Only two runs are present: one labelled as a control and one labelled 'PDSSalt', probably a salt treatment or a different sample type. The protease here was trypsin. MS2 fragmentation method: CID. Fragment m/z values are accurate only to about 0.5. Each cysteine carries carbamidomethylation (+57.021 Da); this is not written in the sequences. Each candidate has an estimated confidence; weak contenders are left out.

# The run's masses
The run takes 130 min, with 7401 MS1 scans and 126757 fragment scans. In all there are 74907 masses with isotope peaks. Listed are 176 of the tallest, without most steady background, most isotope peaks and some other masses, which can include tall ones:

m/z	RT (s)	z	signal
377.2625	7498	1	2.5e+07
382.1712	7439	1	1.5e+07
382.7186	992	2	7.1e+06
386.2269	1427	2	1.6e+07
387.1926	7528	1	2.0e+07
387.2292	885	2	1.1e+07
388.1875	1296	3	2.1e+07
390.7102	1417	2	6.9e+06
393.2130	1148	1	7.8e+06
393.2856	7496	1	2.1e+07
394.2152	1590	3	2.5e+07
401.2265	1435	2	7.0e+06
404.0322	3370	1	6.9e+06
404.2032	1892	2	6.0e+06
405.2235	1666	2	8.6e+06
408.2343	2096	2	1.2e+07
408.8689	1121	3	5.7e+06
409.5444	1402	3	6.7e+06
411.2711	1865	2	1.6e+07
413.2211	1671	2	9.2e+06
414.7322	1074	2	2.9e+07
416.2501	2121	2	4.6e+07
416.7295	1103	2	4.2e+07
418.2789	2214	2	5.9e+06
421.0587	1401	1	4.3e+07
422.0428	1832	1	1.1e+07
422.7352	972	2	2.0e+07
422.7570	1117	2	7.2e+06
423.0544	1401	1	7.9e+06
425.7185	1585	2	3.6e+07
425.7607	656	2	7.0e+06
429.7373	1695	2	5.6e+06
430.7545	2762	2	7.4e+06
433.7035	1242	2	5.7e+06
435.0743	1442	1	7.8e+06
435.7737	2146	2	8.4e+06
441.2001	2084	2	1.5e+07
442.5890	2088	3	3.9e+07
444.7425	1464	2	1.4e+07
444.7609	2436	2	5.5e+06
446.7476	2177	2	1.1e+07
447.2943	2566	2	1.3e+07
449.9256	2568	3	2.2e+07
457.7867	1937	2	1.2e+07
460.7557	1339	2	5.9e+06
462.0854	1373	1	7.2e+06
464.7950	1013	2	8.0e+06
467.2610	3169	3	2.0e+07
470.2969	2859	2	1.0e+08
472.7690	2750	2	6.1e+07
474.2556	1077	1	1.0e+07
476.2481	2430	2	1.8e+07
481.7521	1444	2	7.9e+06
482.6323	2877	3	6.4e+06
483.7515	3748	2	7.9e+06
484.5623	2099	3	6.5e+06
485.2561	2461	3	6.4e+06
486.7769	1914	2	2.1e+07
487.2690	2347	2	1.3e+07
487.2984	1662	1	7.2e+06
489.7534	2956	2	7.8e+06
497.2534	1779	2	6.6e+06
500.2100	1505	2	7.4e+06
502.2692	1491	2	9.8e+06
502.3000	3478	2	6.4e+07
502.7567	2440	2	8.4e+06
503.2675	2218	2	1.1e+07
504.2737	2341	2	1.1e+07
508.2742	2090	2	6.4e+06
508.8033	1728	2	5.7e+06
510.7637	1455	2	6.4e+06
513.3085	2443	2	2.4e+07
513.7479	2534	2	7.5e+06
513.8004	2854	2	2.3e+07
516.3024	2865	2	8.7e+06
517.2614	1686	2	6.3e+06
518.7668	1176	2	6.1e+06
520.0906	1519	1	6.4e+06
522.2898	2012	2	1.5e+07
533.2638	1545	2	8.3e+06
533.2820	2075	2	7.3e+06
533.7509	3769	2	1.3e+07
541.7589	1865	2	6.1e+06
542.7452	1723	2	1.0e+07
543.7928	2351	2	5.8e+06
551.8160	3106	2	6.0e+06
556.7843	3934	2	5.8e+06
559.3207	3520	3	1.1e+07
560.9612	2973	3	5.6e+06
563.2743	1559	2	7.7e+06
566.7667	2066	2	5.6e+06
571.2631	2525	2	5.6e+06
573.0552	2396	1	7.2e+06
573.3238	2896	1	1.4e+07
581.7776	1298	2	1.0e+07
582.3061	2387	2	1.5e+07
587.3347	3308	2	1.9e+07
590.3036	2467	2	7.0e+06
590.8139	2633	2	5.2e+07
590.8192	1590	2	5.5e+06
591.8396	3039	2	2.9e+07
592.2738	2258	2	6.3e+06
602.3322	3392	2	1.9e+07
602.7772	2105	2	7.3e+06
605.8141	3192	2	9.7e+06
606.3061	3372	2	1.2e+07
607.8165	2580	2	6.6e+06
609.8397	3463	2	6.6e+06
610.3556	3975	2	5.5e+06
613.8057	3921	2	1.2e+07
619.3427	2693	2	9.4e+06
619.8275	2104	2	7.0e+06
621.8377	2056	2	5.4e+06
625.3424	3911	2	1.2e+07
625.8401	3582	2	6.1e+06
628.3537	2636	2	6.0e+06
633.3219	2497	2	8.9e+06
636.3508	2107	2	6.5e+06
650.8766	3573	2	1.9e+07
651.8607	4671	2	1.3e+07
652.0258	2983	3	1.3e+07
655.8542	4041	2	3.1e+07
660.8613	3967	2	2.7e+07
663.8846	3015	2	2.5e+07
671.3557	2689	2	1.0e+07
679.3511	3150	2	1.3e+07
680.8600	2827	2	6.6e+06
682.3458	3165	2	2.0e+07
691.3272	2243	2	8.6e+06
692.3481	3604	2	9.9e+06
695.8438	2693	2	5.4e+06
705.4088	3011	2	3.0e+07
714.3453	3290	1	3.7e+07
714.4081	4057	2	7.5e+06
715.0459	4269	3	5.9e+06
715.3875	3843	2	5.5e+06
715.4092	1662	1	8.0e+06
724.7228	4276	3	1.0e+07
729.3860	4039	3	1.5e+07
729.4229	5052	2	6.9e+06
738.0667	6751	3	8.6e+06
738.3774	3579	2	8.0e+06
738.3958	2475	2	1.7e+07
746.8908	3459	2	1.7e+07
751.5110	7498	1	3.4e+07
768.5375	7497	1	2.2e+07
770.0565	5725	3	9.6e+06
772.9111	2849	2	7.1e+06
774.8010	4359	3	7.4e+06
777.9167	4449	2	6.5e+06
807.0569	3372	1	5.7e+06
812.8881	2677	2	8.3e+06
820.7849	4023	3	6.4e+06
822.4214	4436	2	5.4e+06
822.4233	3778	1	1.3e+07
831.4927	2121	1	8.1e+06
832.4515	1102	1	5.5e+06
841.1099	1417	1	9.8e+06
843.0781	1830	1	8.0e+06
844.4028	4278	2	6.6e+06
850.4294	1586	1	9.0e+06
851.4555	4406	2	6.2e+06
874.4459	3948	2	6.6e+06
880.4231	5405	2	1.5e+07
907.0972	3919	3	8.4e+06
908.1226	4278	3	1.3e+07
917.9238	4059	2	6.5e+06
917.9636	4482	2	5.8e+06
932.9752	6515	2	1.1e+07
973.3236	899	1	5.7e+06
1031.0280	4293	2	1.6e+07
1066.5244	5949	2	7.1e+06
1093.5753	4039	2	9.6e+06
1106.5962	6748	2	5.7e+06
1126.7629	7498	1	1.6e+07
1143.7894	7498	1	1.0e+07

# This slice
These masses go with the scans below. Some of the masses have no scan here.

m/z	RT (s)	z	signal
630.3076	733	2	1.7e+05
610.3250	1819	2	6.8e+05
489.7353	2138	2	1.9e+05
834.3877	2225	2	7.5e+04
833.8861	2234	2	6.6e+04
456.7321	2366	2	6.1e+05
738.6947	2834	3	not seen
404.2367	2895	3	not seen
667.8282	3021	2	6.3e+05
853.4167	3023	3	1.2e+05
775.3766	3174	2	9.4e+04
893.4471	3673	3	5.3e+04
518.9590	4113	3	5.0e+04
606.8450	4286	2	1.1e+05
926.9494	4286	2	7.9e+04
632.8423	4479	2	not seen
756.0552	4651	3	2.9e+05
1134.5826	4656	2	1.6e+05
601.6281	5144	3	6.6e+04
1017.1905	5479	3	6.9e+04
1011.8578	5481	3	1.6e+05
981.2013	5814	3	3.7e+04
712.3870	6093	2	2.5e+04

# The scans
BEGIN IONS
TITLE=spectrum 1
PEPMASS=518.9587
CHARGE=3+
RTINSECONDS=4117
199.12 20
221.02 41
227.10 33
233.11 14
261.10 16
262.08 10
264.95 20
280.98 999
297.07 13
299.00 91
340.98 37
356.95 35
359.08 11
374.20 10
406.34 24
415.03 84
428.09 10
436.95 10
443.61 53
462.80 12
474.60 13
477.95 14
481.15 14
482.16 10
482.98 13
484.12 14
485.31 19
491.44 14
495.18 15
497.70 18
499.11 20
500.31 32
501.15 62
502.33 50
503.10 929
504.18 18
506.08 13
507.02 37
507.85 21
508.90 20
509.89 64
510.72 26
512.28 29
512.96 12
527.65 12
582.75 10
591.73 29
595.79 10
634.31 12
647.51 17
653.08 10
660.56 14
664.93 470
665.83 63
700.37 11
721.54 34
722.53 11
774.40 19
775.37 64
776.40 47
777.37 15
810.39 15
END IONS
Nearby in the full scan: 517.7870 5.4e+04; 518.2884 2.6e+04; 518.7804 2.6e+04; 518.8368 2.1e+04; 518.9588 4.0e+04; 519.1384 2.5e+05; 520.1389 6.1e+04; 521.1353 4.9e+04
Peptide: ILFQELSEHLGIR
Confidence in the match: 0.95
Fragment annotation: [(199.12, "a2"), (227.10, "b2"), (406.34, "y7^2"), (664.93, "y11^2"), (721.54, "y12^2")]

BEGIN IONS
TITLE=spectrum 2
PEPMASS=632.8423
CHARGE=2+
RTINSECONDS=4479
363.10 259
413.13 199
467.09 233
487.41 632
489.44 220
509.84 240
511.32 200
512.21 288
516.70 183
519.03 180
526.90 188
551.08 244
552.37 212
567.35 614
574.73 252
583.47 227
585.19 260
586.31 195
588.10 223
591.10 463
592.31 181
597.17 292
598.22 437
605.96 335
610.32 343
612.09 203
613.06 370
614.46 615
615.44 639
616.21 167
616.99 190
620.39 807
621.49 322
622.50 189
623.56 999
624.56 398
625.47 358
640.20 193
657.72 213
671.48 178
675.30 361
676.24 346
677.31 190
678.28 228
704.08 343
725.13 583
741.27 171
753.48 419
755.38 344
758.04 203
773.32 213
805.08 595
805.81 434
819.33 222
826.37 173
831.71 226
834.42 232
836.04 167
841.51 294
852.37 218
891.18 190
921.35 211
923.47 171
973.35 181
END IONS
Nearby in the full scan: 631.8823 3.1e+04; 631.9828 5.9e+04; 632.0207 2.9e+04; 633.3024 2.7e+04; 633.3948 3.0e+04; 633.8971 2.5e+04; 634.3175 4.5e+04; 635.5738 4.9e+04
Peptide: DIIAVLDQYSK
Confidence in the match: 0.99
Fragment annotation: [(413.13, "b4"), (512.21, "b5"), (519.03, "y9^2"), (640.20, "y5"), (753.48, "y6"), (852.37, "y7"), (923.47, "y8")]

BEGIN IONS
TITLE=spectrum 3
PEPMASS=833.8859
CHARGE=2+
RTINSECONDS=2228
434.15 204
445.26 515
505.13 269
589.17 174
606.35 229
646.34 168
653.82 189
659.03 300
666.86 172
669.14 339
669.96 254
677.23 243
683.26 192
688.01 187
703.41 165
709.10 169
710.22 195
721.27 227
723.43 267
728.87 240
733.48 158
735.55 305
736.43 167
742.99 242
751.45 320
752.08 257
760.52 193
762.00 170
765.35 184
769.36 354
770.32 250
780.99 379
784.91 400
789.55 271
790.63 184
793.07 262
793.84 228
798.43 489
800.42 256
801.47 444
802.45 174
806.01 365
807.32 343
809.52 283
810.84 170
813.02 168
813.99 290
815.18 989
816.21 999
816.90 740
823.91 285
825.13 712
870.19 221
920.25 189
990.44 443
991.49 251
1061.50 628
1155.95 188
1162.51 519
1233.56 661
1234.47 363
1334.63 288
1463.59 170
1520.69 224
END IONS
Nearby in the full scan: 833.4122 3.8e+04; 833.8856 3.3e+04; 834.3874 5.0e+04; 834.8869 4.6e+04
Peptide: RIFGDQDSAATATEGQ
Confidence in the match: 0.99
Fragment annotation: [(434.15, "y4"), (505.13, "y5"), (589.17, "b5 or y6-NH3"), (606.35, "y6"), (677.23, "y7"), (825.13, "precursor-H2O^2"), (990.44, "b9"), (991.49, "b9 iso1"), (1061.50, "b10"), (1162.51, "b11"), (1233.56, "b12"), (1234.47, "b12 iso1"), (1334.63, "b13"), (1463.59, "b14"), (1520.69, "b15")]

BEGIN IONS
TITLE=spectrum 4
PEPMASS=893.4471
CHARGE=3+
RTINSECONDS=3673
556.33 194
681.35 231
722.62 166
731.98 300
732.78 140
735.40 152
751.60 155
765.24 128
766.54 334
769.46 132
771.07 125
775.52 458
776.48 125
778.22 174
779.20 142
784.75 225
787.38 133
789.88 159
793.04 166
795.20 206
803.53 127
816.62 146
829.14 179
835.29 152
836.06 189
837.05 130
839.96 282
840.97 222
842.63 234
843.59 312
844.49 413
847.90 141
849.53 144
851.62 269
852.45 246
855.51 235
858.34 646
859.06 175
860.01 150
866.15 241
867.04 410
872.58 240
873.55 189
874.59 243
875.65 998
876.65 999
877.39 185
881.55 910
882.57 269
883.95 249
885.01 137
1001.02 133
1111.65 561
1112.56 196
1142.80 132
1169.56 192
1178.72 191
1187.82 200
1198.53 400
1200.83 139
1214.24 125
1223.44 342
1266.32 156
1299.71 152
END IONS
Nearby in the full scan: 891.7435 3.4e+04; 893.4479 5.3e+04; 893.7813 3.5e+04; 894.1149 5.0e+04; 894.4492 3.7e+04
Peptide: TVNVHGDELIVTTTSPYEQAAFASK
Confidence in the match: 0.90
Fragment annotation: [(722.62, "y7"), (731.98, "b14-H2O^2"), (751.60, "y14^2"), (775.52, "b15-H2O^2"), (784.75, "b15^2"), (851.62, "y8"), (1111.65, "y10"), (1112.56, "y10 iso1"), (1187.82, "b22^2"), (1198.53, "y11"), (1223.44, "b23^2"), (1299.71, "y12")]

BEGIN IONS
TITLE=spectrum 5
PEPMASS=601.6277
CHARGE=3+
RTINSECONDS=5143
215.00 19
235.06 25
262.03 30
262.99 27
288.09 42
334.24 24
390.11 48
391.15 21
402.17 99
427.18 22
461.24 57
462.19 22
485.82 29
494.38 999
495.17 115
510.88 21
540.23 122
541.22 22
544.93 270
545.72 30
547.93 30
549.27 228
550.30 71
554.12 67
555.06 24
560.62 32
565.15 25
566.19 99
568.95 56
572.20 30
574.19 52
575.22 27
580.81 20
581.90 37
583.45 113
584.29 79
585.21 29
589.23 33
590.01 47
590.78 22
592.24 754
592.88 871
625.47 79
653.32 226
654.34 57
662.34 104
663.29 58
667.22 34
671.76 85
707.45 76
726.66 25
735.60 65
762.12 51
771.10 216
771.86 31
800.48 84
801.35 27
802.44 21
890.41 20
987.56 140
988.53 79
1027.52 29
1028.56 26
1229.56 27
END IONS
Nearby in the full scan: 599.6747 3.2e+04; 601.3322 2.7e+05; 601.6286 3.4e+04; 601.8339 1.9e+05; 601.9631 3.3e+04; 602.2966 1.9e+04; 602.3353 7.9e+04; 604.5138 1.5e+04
Peptide: DFAGYLGTFGAELAQSR
Confidence in the match: 0.90
Fragment annotation: [(235.06, "a2"), (262.03, "y2"), (334.24, "b3"), (390.11, "y3"), (461.24, "y4"), (462.19, "y4 iso1"), (540.23, "y10^2"), (554.12, "b5"), (555.06, "b5 iso1"), (568.95, "y11^2"), (574.19, "y5"), (625.47, "y12^2"), (667.22, "b6"), (671.76, "b13^2"), (735.60, "y14^2"), (771.10, "y15^2"), (1229.56, "b12")]

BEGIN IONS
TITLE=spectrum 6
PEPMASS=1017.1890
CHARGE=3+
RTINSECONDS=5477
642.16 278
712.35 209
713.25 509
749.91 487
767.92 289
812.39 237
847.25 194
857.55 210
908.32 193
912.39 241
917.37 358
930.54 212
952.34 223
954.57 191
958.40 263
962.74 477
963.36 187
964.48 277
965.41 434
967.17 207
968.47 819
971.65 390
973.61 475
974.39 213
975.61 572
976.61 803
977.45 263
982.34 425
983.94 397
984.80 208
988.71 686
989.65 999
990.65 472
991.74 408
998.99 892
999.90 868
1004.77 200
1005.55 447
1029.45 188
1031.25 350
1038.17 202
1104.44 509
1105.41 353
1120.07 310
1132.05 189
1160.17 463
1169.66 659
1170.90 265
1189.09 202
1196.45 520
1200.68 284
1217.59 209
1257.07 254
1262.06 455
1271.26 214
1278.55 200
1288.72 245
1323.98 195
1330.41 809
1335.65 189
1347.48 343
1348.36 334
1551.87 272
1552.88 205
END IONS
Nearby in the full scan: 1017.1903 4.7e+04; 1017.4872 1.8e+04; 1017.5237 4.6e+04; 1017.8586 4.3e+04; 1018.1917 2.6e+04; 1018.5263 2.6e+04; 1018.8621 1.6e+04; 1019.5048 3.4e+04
Peptide: LEIPDLEADKINSLPLAIEYVANHPM(ox)AG
Confidence in the match: 0.90
Fragment annotation: [(642.16, "y6"), (713.25, "y7"), (749.91, "y14^2"), (812.39, "y8"), (917.37, "b17^2"), (954.57, "y18-H2O^2"), (958.40, "y9-NH3"), (963.36, "y18^2"), (964.48, "b18-H2O^2"), (973.61, "b18^2"), (975.61, "y9"), (1038.17, "b19^2"), (1104.44, "y10"), (1105.41, "y10 iso1"), (1120.07, "b20^2"), (1217.59, "y11"), (1262.06, "b23^2"), (1288.72, "y12"), (1330.41, "b24^2"), (1347.48, "y25^2"), (1551.87, "b14"), (1552.88, "b14 iso1")]

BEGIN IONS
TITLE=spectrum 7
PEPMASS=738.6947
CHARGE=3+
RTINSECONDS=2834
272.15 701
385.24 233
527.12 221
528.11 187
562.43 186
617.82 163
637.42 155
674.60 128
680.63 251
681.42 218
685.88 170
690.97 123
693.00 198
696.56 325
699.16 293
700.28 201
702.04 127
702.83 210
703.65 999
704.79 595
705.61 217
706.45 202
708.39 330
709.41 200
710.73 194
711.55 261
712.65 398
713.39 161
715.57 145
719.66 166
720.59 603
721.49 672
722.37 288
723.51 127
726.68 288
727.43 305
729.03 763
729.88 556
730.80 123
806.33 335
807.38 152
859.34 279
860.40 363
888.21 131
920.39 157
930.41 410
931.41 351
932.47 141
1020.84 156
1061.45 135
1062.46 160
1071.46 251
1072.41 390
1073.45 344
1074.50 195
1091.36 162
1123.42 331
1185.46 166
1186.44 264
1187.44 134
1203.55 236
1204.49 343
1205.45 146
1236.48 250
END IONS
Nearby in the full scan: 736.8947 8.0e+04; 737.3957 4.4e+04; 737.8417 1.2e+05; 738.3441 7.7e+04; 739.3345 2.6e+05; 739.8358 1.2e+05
Peptide: ANMHELGLGVTGNNPNYGTVR
Confidence in the match: 0.65
Alternative assignments: ANMHELGIGVTGNNPNYGTVR 0.25
These differ only by I and L, which have the same mass.
Fragment annotation (best match): [(562.43, "b11^2"), (806.33, "y7"), (807.38, "y7 iso1"), (920.39, "y8 or b18^2"), (1020.84, "b20^2"), (1072.41, "y20^2"), (1091.36, "y10"), (1123.42, "b11")]

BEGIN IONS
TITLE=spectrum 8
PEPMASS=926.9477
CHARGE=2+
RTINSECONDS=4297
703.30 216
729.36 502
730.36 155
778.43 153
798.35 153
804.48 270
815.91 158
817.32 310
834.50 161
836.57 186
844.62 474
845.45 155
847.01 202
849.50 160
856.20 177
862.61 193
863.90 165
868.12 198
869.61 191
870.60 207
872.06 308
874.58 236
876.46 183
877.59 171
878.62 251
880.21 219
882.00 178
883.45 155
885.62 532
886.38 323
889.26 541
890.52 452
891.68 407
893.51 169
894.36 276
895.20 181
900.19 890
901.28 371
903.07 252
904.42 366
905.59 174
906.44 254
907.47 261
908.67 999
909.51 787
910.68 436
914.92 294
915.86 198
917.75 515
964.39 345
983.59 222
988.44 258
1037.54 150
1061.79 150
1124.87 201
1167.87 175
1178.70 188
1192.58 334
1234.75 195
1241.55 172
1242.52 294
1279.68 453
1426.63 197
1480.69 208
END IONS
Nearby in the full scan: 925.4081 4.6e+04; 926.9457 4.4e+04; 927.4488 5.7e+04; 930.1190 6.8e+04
Peptide: NLAQFSGFVWTDNPEK
Confidence in the match: 0.99
Fragment annotation: [(703.30, "y6"), (889.26, "y7"), (917.75, "precursor-H2O^2"), (964.39, "b9"), (988.44, "y8"), (1192.58, "y10"), (1279.68, "y11"), (1426.63, "y12"), (1480.69, "b13")]

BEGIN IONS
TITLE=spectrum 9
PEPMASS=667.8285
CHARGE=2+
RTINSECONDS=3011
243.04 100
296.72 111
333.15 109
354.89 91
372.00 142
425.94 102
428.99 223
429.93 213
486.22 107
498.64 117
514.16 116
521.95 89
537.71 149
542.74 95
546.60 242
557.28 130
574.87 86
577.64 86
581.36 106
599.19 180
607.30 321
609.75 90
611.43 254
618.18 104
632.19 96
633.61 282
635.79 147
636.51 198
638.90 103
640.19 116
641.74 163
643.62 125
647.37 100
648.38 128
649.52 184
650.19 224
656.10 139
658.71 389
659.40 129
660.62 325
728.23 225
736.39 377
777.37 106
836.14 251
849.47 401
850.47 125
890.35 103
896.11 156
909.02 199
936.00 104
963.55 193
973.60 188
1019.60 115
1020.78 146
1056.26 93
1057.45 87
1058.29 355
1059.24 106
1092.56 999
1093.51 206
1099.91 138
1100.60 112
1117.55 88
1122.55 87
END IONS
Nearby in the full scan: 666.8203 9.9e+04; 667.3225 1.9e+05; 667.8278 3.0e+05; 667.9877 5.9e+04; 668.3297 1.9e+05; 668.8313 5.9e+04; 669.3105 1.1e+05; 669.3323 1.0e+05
Peptide: IEENLEM(ox)ELAK
Confidence in the match: 0.99
Fragment annotation: [(243.04, "b2"), (486.22, "b4"), (581.36, "b5-H2O"), (607.30, "y5"), (611.43, "y10^2"), (658.71, "precursor-H2O^2"), (736.39, "y6"), (849.47, "y7"), (850.47, "y7 iso1"), (963.55, "y8"), (1092.56, "y9"), (1093.51, "y9 iso1"), (1117.55, "b9")]

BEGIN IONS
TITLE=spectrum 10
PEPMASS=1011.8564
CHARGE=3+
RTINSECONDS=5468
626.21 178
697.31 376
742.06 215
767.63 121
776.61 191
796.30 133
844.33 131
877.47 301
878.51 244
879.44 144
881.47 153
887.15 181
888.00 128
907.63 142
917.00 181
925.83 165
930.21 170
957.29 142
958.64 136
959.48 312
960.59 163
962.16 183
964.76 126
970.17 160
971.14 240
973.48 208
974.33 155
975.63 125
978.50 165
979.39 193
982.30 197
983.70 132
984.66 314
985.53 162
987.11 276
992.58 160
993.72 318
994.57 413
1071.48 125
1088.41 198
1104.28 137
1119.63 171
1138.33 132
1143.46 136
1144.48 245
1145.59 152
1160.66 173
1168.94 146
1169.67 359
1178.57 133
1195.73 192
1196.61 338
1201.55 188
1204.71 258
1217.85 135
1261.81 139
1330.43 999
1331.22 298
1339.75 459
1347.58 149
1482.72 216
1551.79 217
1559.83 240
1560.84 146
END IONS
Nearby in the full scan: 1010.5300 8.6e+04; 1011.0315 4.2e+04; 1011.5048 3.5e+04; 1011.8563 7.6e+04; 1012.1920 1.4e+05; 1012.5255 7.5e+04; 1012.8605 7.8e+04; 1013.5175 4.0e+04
Relative to scan 6, this peptide measures about 16.00 Da lighter. The peaks in common include that scan's b14, b17^2, b18^2, b20^2, b23^2 and b24^2. Shifted by that mass: that scan's y6 to 626.21, y7 to 697.31, y8 to 796.30, y9 to 959.48, y10 to 1088.41.
Peptide: LEIPDLEADKINSLPLAIEYVANHPMAG
Confidence in the match: 0.90
Fragment annotation: [(626.21, "y6"), (697.31, "y7"), (742.06, "y14^2 or y21^3"), (776.61, "b14^2"), (796.30, "y8"), (881.47, "b8 or b16^2"), (917.00, "b17^2"), (959.48, "y9"), (960.59, "y9 iso1"), (973.48, "b18^2"), (978.50, "b9-H2O"), (1071.48, "y10-NH3"), (1088.41, "y10"), (1119.63, "b20^2"), (1195.73, "b22-H2O^2"), (1201.55, "y11"), (1204.71, "b22^2"), (1261.81, "b23^2"), (1330.43, "b24^2"), (1339.75, "y25^2"), (1482.72, "y14"), (1551.79, "b14")]

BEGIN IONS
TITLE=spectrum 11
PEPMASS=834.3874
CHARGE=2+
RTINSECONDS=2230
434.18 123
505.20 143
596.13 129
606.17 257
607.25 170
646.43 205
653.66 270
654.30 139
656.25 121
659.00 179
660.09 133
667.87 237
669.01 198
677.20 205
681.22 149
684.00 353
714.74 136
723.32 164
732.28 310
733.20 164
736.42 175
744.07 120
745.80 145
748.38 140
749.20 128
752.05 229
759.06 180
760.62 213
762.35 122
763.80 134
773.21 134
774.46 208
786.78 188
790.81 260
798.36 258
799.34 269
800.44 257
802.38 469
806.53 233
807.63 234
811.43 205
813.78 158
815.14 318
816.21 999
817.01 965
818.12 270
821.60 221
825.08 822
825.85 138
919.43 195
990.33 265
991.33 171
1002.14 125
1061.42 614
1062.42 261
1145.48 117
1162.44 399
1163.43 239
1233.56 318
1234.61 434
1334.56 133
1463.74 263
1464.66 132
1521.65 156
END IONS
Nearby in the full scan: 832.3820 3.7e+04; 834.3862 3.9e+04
Peptide: RIFGDQDSAATATEGQ picked at isotope +1
Confidence in the match: 0.99
Fragment annotation: [(434.18, "y4"), (505.20, "y5"), (606.17, "y6"), (667.87, "b13^2"), (677.20, "y7"), (732.28, "b14^2"), (748.38, "y8"), (825.08, "precursor-H2O^2"), (919.43, "b8"), (990.33, "b9"), (991.33, "b9 iso1"), (1061.42, "b10"), (1062.42, "b10 iso1"), (1145.48, "b11-NH3"), (1162.44, "b11"), (1163.43, "b11 iso1"), (1233.56, "b12"), (1334.56, "b13"), (1463.74, "b14"), (1464.66, "b14 iso1")]

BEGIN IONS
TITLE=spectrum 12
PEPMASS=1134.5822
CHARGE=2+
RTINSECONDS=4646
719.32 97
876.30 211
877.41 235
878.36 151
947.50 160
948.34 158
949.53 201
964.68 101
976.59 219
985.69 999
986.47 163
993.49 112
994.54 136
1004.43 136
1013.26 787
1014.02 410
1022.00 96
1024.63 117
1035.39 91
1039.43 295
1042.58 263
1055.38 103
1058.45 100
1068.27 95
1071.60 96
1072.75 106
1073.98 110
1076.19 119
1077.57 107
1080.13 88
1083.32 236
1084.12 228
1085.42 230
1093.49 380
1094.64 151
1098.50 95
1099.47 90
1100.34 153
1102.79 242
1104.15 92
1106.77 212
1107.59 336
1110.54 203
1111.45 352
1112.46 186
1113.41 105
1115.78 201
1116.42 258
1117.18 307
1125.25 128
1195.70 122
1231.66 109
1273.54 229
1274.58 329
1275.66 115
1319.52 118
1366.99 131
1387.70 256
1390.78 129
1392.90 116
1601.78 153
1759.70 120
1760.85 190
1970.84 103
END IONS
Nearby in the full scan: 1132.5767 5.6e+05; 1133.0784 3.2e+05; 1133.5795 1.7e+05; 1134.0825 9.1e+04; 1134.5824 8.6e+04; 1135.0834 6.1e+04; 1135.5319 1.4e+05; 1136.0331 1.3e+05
Peptide: SPLPIGTDVIYYAGTGN(deam)VLCR picked at isotope +1
Confidence in the match: 0.60
Alternative assignments: something unlisted 0.40
Fragment annotation: [(719.32, "y6"), (877.41, "y8"), (878.36, "y8 iso1"), (985.69, "y18^2"), (993.49, "b10"), (1111.45, "y10"), (1112.46, "y10 iso1"), (1125.25, "precursor-H2O^2"), (1274.58, "y11"), (1275.66, "y11 iso1"), (1319.52, "b12"), (1387.70, "y12"), (1390.78, "b13"), (1601.78, "y14"), (1759.70, "y16")]

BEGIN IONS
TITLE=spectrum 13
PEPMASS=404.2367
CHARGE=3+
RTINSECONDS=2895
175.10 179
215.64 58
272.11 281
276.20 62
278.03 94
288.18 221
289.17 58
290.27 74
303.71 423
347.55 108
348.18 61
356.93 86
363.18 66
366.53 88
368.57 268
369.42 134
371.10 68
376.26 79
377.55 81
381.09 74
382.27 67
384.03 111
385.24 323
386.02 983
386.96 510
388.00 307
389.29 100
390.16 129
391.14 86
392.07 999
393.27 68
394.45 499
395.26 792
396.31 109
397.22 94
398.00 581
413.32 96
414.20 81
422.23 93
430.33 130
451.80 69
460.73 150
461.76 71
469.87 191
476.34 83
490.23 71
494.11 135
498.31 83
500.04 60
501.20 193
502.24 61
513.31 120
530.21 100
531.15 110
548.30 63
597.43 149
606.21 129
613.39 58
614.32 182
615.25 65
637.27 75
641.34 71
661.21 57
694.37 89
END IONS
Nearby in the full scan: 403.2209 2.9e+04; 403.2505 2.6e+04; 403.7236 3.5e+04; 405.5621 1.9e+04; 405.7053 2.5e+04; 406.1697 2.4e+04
Peptide: ERLPTDLLPR picked at isotope +1
Confidence in the match: 0.95
Fragment annotation: [(175.10, "y1"), (272.11, "y2"), (356.93, "b6^2"), (385.24, "y3"), (398.00, "precursor-H2O^3"), (413.32, "b7^2"), (469.87, "b8^2"), (498.31, "y4"), (597.43, "b5"), (613.39, "y5")]

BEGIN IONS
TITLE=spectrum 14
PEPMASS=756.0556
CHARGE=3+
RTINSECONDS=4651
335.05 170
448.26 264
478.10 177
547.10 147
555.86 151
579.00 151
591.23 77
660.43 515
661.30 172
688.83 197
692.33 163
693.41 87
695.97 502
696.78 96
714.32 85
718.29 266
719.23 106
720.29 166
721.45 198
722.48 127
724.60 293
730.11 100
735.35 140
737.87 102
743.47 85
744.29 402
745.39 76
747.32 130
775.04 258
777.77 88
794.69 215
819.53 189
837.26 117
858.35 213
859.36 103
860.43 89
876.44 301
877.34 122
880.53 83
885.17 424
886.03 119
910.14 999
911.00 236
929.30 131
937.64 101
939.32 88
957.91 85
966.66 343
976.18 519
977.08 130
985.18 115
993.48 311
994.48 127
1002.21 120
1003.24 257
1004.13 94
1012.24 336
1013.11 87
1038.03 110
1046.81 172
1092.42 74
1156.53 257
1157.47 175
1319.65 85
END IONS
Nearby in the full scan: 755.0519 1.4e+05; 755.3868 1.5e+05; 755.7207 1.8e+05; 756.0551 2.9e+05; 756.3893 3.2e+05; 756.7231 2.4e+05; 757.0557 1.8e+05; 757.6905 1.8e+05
Peptide: SPLPIGTDVIYYAGTGNVLCR
Confidence in the match: 0.99
Fragment annotation: [(335.05, "y2"), (448.26, "y3"), (555.86, "y10^2"), (579.00, "b11^2"), (660.43, "b12^2"), (661.30, "y5"), (695.97, "b13^2"), (718.29, "y6"), (719.23, "y6 iso1"), (724.60, "b14^2"), (743.47, "y13^2"), (775.04, "b15^2"), (858.35, "y8-H2O"), (876.44, "y8"), (877.34, "y8 iso1"), (880.53, "b9"), (910.14, "b18^2"), (966.66, "b19^2"), (976.18, "y18-H2O^2"), (985.18, "y18^2"), (993.48, "b10"), (994.48, "b10 iso1"), (1046.81, "b20^2"), (1092.42, "y10-H2O"), (1156.53, "b11"), (1157.47, "b11 iso1"), (1319.65, "b12")]

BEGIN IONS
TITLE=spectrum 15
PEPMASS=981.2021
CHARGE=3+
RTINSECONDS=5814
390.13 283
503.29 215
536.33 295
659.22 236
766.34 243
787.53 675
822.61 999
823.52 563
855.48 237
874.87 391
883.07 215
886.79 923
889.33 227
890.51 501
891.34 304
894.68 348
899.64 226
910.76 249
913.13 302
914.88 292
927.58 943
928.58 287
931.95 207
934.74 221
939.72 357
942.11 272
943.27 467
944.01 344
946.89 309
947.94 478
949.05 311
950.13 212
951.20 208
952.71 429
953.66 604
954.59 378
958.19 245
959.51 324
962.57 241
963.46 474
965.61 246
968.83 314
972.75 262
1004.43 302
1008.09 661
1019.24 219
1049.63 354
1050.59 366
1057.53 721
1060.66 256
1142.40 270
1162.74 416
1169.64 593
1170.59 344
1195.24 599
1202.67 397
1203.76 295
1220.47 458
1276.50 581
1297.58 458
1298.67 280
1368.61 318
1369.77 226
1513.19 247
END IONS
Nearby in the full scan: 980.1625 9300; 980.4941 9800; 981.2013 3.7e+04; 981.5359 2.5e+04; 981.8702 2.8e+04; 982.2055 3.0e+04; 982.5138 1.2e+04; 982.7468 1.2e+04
Peptide: LLEPVYLVEIQAPENALGGIYGVLN(deam)QK
Confidence in the match: 0.75
Alternative assignments: LLEPVYLVEIQAPENALGGIYGVLNQ(deam)K 0.20
Too few site-determining ions to place the modification firmly.
Fragment annotation (best match): [(390.13, "y3"), (503.29, "y4"), (659.22, "y6"), (787.53, "y15^2"), (822.61, "y7"), (823.52, "y7 iso1"), (886.79, "y17^2"), (890.51, "b16^2"), (899.64, "a8"), (927.58, "b8"), (928.58, "b8 iso1"), (934.74, "y18-H2O^2"), (946.89, "b17^2"), (1004.43, "b19^2"), (1008.09, "y19^2"), (1049.63, "y10"), (1057.53, "y20^2"), (1060.66, "b20^2"), (1142.40, "b21^2"), (1162.74, "y11"), (1169.64, "b10"), (1170.59, "b10 iso1"), (1220.47, "b23^2")]

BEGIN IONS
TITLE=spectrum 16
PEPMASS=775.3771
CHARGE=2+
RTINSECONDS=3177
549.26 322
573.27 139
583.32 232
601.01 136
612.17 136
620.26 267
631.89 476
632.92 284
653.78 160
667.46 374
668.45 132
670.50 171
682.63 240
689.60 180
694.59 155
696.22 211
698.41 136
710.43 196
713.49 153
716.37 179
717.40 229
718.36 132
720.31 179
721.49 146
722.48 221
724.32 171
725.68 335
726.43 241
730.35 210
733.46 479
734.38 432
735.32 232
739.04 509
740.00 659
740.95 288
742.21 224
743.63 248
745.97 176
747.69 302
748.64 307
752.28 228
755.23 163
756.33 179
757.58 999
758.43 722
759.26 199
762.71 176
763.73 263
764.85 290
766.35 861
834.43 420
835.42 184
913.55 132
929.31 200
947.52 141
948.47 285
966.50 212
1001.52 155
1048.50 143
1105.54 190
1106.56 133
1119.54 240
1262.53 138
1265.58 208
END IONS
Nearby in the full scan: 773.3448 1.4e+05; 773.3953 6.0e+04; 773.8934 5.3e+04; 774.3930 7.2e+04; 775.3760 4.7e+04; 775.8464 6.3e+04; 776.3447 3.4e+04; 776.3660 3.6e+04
Peptide: ANVCGTLTLADVCR
Confidence in the match: 0.99
Fragment annotation: [(549.26, "y4"), (620.26, "y5"), (698.41, "b7-H2O"), (716.37, "b7"), (733.46, "y6"), (740.00, "y13^2"), (766.35, "precursor-H2O^2"), (834.43, "y7"), (835.42, "y7 iso1"), (913.55, "b9-NH3"), (947.52, "y8"), (1001.52, "b10"), (1048.50, "y9"), (1105.54, "y10"), (1106.56, "y10 iso1"), (1265.58, "y11")]

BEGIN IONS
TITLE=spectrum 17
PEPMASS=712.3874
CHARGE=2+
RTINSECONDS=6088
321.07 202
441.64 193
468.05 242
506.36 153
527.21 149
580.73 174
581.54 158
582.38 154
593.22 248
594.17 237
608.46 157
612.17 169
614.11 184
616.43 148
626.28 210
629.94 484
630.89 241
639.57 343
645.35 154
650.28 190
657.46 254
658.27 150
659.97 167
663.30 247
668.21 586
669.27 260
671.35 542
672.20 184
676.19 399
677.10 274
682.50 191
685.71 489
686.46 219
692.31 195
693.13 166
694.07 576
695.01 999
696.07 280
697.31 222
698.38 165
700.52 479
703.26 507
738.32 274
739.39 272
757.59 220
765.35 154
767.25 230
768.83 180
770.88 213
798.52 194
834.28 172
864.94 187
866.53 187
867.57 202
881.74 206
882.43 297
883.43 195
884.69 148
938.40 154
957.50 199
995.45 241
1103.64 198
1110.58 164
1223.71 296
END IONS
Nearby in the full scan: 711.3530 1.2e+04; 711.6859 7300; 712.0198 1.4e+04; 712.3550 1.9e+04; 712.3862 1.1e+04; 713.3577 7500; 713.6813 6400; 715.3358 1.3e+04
Peptide: SILDEVVSLFSSK
Confidence in the match: 0.98
Fragment annotation: [(321.07, "y3"), (468.05, "y4"), (650.28, "y6-H2O"), (668.21, "y6"), (669.27, "y6 iso1"), (703.26, "precursor-H2O^2"), (738.32, "b7-H2O"), (767.25, "y7"), (866.53, "y8"), (938.40, "b9-H2O"), (995.45, "y9"), (1103.64, "b10"), (1110.58, "y10"), (1223.71, "y11")]

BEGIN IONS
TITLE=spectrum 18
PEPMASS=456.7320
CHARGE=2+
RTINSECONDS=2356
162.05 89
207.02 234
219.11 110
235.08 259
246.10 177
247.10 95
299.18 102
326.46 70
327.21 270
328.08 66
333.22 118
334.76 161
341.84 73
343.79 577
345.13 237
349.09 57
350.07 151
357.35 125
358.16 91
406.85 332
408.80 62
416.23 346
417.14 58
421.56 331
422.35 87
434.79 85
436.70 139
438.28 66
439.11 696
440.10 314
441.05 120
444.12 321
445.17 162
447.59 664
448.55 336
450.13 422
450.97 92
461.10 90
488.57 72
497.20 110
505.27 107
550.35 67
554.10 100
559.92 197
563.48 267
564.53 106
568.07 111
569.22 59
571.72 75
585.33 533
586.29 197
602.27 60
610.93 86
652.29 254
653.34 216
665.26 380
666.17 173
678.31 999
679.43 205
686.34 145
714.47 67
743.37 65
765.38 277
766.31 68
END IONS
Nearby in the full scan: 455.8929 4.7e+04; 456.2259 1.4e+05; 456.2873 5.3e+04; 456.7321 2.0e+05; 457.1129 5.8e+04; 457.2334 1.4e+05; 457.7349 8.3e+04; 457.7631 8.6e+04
Peptide: FSDFAAVR
Confidence in the match: 0.98
Fragment annotation: [(207.02, "a2"), (235.08, "b2"), (327.21, "y3-H2O"), (345.13, "y3"), (350.07, "b3"), (416.23, "y4"), (417.14, "y4 iso1"), (447.59, "precursor-H2O^2"), (497.20, "b4"), (678.31, "y6"), (679.43, "y6 iso1"), (765.38, "y7"), (766.31, "y7 iso1")]

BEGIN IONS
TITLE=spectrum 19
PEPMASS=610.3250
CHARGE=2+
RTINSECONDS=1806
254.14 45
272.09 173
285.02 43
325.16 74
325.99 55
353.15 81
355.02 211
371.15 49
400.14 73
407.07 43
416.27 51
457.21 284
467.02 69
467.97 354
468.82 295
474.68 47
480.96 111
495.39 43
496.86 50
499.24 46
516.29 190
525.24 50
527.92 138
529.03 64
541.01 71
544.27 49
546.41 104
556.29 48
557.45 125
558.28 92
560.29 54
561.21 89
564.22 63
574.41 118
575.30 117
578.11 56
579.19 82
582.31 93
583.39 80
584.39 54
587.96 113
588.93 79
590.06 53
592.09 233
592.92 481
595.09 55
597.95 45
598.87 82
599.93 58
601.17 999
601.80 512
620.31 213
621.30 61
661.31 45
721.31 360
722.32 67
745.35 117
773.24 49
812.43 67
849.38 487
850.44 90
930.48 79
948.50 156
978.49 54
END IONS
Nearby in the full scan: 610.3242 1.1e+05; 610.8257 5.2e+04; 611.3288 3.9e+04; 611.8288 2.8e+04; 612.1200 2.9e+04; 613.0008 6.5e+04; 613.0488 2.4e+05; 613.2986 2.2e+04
Peptide: LGTVQTYGQPR
Confidence in the match: 0.99
Fragment annotation: [(272.09, "y2 or b3"), (353.15, "b4-H2O"), (371.15, "b4"), (400.14, "y3"), (457.21, "y4"), (499.24, "b5"), (525.24, "y9^2"), (582.31, "b6-H2O"), (601.17, "precursor-H2O^2"), (620.31, "y5"), (621.30, "y5 iso1"), (721.31, "y6"), (722.32, "y6 iso1"), (745.35, "b7-H2O"), (849.38, "y7"), (850.44, "y7 iso1"), (948.50, "y8")]

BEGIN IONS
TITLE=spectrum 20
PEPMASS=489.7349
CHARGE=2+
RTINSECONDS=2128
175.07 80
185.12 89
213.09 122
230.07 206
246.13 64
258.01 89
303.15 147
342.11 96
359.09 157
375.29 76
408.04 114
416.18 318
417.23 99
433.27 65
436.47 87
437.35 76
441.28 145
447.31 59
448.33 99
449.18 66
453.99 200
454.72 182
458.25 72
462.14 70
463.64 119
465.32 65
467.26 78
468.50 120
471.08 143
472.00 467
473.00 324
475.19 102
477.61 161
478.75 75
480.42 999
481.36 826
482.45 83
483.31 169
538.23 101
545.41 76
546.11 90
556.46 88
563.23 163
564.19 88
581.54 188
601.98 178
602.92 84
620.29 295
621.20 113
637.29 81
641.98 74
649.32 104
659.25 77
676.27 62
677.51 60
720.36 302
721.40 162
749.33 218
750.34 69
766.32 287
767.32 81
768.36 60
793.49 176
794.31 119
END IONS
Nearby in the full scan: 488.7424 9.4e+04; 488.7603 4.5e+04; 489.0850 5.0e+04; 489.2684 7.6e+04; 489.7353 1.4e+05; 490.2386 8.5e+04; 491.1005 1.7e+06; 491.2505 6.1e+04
Peptide: DNEGFLQR
Confidence in the match: 0.99
Fragment annotation: [(175.07, "y1"), (213.09, "b2-NH3"), (230.07, "b2"), (303.15, "y2"), (342.11, "b3-NH3"), (359.09, "b3"), (375.29, "y6^2"), (416.18, "y3 or b4"), (480.42, "precursor-H2O^2"), (563.23, "b5 or y4"), (620.29, "y5"), (621.20, "y5 iso1"), (659.25, "b6-NH3"), (676.27, "b6"), (749.33, "y6"), (750.34, "y6 iso1")]

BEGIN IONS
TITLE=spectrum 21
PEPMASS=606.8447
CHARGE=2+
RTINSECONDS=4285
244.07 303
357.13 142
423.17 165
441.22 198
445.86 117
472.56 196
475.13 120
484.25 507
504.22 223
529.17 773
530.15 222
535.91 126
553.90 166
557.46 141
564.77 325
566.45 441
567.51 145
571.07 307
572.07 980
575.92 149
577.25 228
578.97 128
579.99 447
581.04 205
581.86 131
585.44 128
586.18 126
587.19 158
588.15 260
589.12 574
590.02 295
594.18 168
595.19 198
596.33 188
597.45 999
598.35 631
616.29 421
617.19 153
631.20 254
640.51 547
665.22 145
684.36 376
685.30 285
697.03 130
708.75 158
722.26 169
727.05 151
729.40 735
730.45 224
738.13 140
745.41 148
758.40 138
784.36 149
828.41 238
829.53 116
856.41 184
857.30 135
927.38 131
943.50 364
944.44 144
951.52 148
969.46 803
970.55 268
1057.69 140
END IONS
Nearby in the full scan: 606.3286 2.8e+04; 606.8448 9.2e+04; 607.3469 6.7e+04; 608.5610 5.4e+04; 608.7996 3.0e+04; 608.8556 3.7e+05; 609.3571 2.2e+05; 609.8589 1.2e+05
Peptide: GVLDVISGDLPK
Confidence in the match: 0.99
Fragment annotation: [(244.07, "y2"), (357.13, "y3 or a4"), (484.25, "b5"), (529.17, "y5"), (530.15, "y5 iso1"), (616.29, "y6"), (617.19, "y6 iso1"), (684.36, "b7"), (729.40, "y7"), (730.45, "y7 iso1"), (828.41, "y8"), (829.53, "y8 iso1"), (856.41, "b9"), (943.50, "y9"), (944.44, "y9 iso1"), (951.52, "b10-H2O"), (969.46, "b10"), (970.55, "b10 iso1")]

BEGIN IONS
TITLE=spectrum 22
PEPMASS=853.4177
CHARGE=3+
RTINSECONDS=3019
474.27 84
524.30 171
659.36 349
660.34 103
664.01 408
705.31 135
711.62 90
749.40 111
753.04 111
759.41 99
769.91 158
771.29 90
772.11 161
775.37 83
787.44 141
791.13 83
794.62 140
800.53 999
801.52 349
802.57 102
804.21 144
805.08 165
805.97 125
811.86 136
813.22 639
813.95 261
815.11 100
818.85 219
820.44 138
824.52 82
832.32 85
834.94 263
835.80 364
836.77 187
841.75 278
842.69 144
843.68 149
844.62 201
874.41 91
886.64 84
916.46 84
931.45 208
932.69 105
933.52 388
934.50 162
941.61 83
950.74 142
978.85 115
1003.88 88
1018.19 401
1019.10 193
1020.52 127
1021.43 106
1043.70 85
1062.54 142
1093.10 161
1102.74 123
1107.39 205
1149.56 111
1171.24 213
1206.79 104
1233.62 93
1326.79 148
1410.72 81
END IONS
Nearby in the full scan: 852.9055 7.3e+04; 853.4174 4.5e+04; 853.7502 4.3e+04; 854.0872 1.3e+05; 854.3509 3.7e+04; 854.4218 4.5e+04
Peptide: LNQPAPQAISGQGFSMGSQGGAGAGAAK
Confidence in the match: 0.90
Fragment annotation: [(474.27, "y6"), (524.30, "b5"), (659.36, "y9"), (660.34, "y9 iso1"), (705.31, "b14^2"), (749.40, "b7"), (769.91, "y18^2"), (787.44, "y10"), (813.22, "y19^2"), (820.44, "b8"), (874.41, "y11"), (886.64, "b18^2"), (916.46, "b9-NH3"), (931.45, "y12"), (933.52, "b9"), (934.50, "b9 iso1"), (941.61, "b19-H2O^2"), (950.74, "b19^2"), (1018.19, "y23^2"), (1020.52, "b10"), (1062.54, "y13"), (1107.39, "b24^2"), (1149.56, "y14"), (1171.24, "b26^2"), (1206.79, "b27^2")]

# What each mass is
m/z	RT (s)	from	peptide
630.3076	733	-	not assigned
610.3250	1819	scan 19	LGTVQTYGQPR
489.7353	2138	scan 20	DNEGFLQR
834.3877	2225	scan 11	RIFGDQDSAATATEGQ picked at isotope +1
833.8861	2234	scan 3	RIFGDQDSAATATEGQ
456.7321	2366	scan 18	FSDFAAVR
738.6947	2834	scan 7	ANMHELGLGVTGNNPNYGTVR (I or L uncertain)
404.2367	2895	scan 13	ERLPTDLLPR picked at isotope +1
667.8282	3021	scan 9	IEENLEM(ox)ELAK
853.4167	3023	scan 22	LNQPAPQAISGQGFSMGSQGGAGAGAAK
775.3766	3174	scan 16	ANVCGTLTLADVCR
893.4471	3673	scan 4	TVNVHGDELIVTTTSPYEQAAFASK
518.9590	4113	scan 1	ILFQELSEHLGIR
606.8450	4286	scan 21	GVLDVISGDLPK
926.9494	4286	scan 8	NLAQFSGFVWTDNPEK
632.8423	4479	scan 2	DIIAVLDQYSK
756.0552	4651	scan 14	SPLPIGTDVIYYAGTGNVLCR
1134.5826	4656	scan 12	SPLPIGTDVIYYAGTGN(deam)VLCR picked at isotope +1 (uncertain)
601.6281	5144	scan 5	DFAGYLGTFGAELAQSR
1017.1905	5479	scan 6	LEIPDLEADKINSLPLAIEYVANHPM(ox)AG
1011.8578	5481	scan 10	LEIPDLEADKINSLPLAIEYVANHPMAG
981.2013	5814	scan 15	LLEPVYLVEIQAPENALGGIYGVLN(deam)QK (site uncertain)
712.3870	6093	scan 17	SILDEVVSLFSSK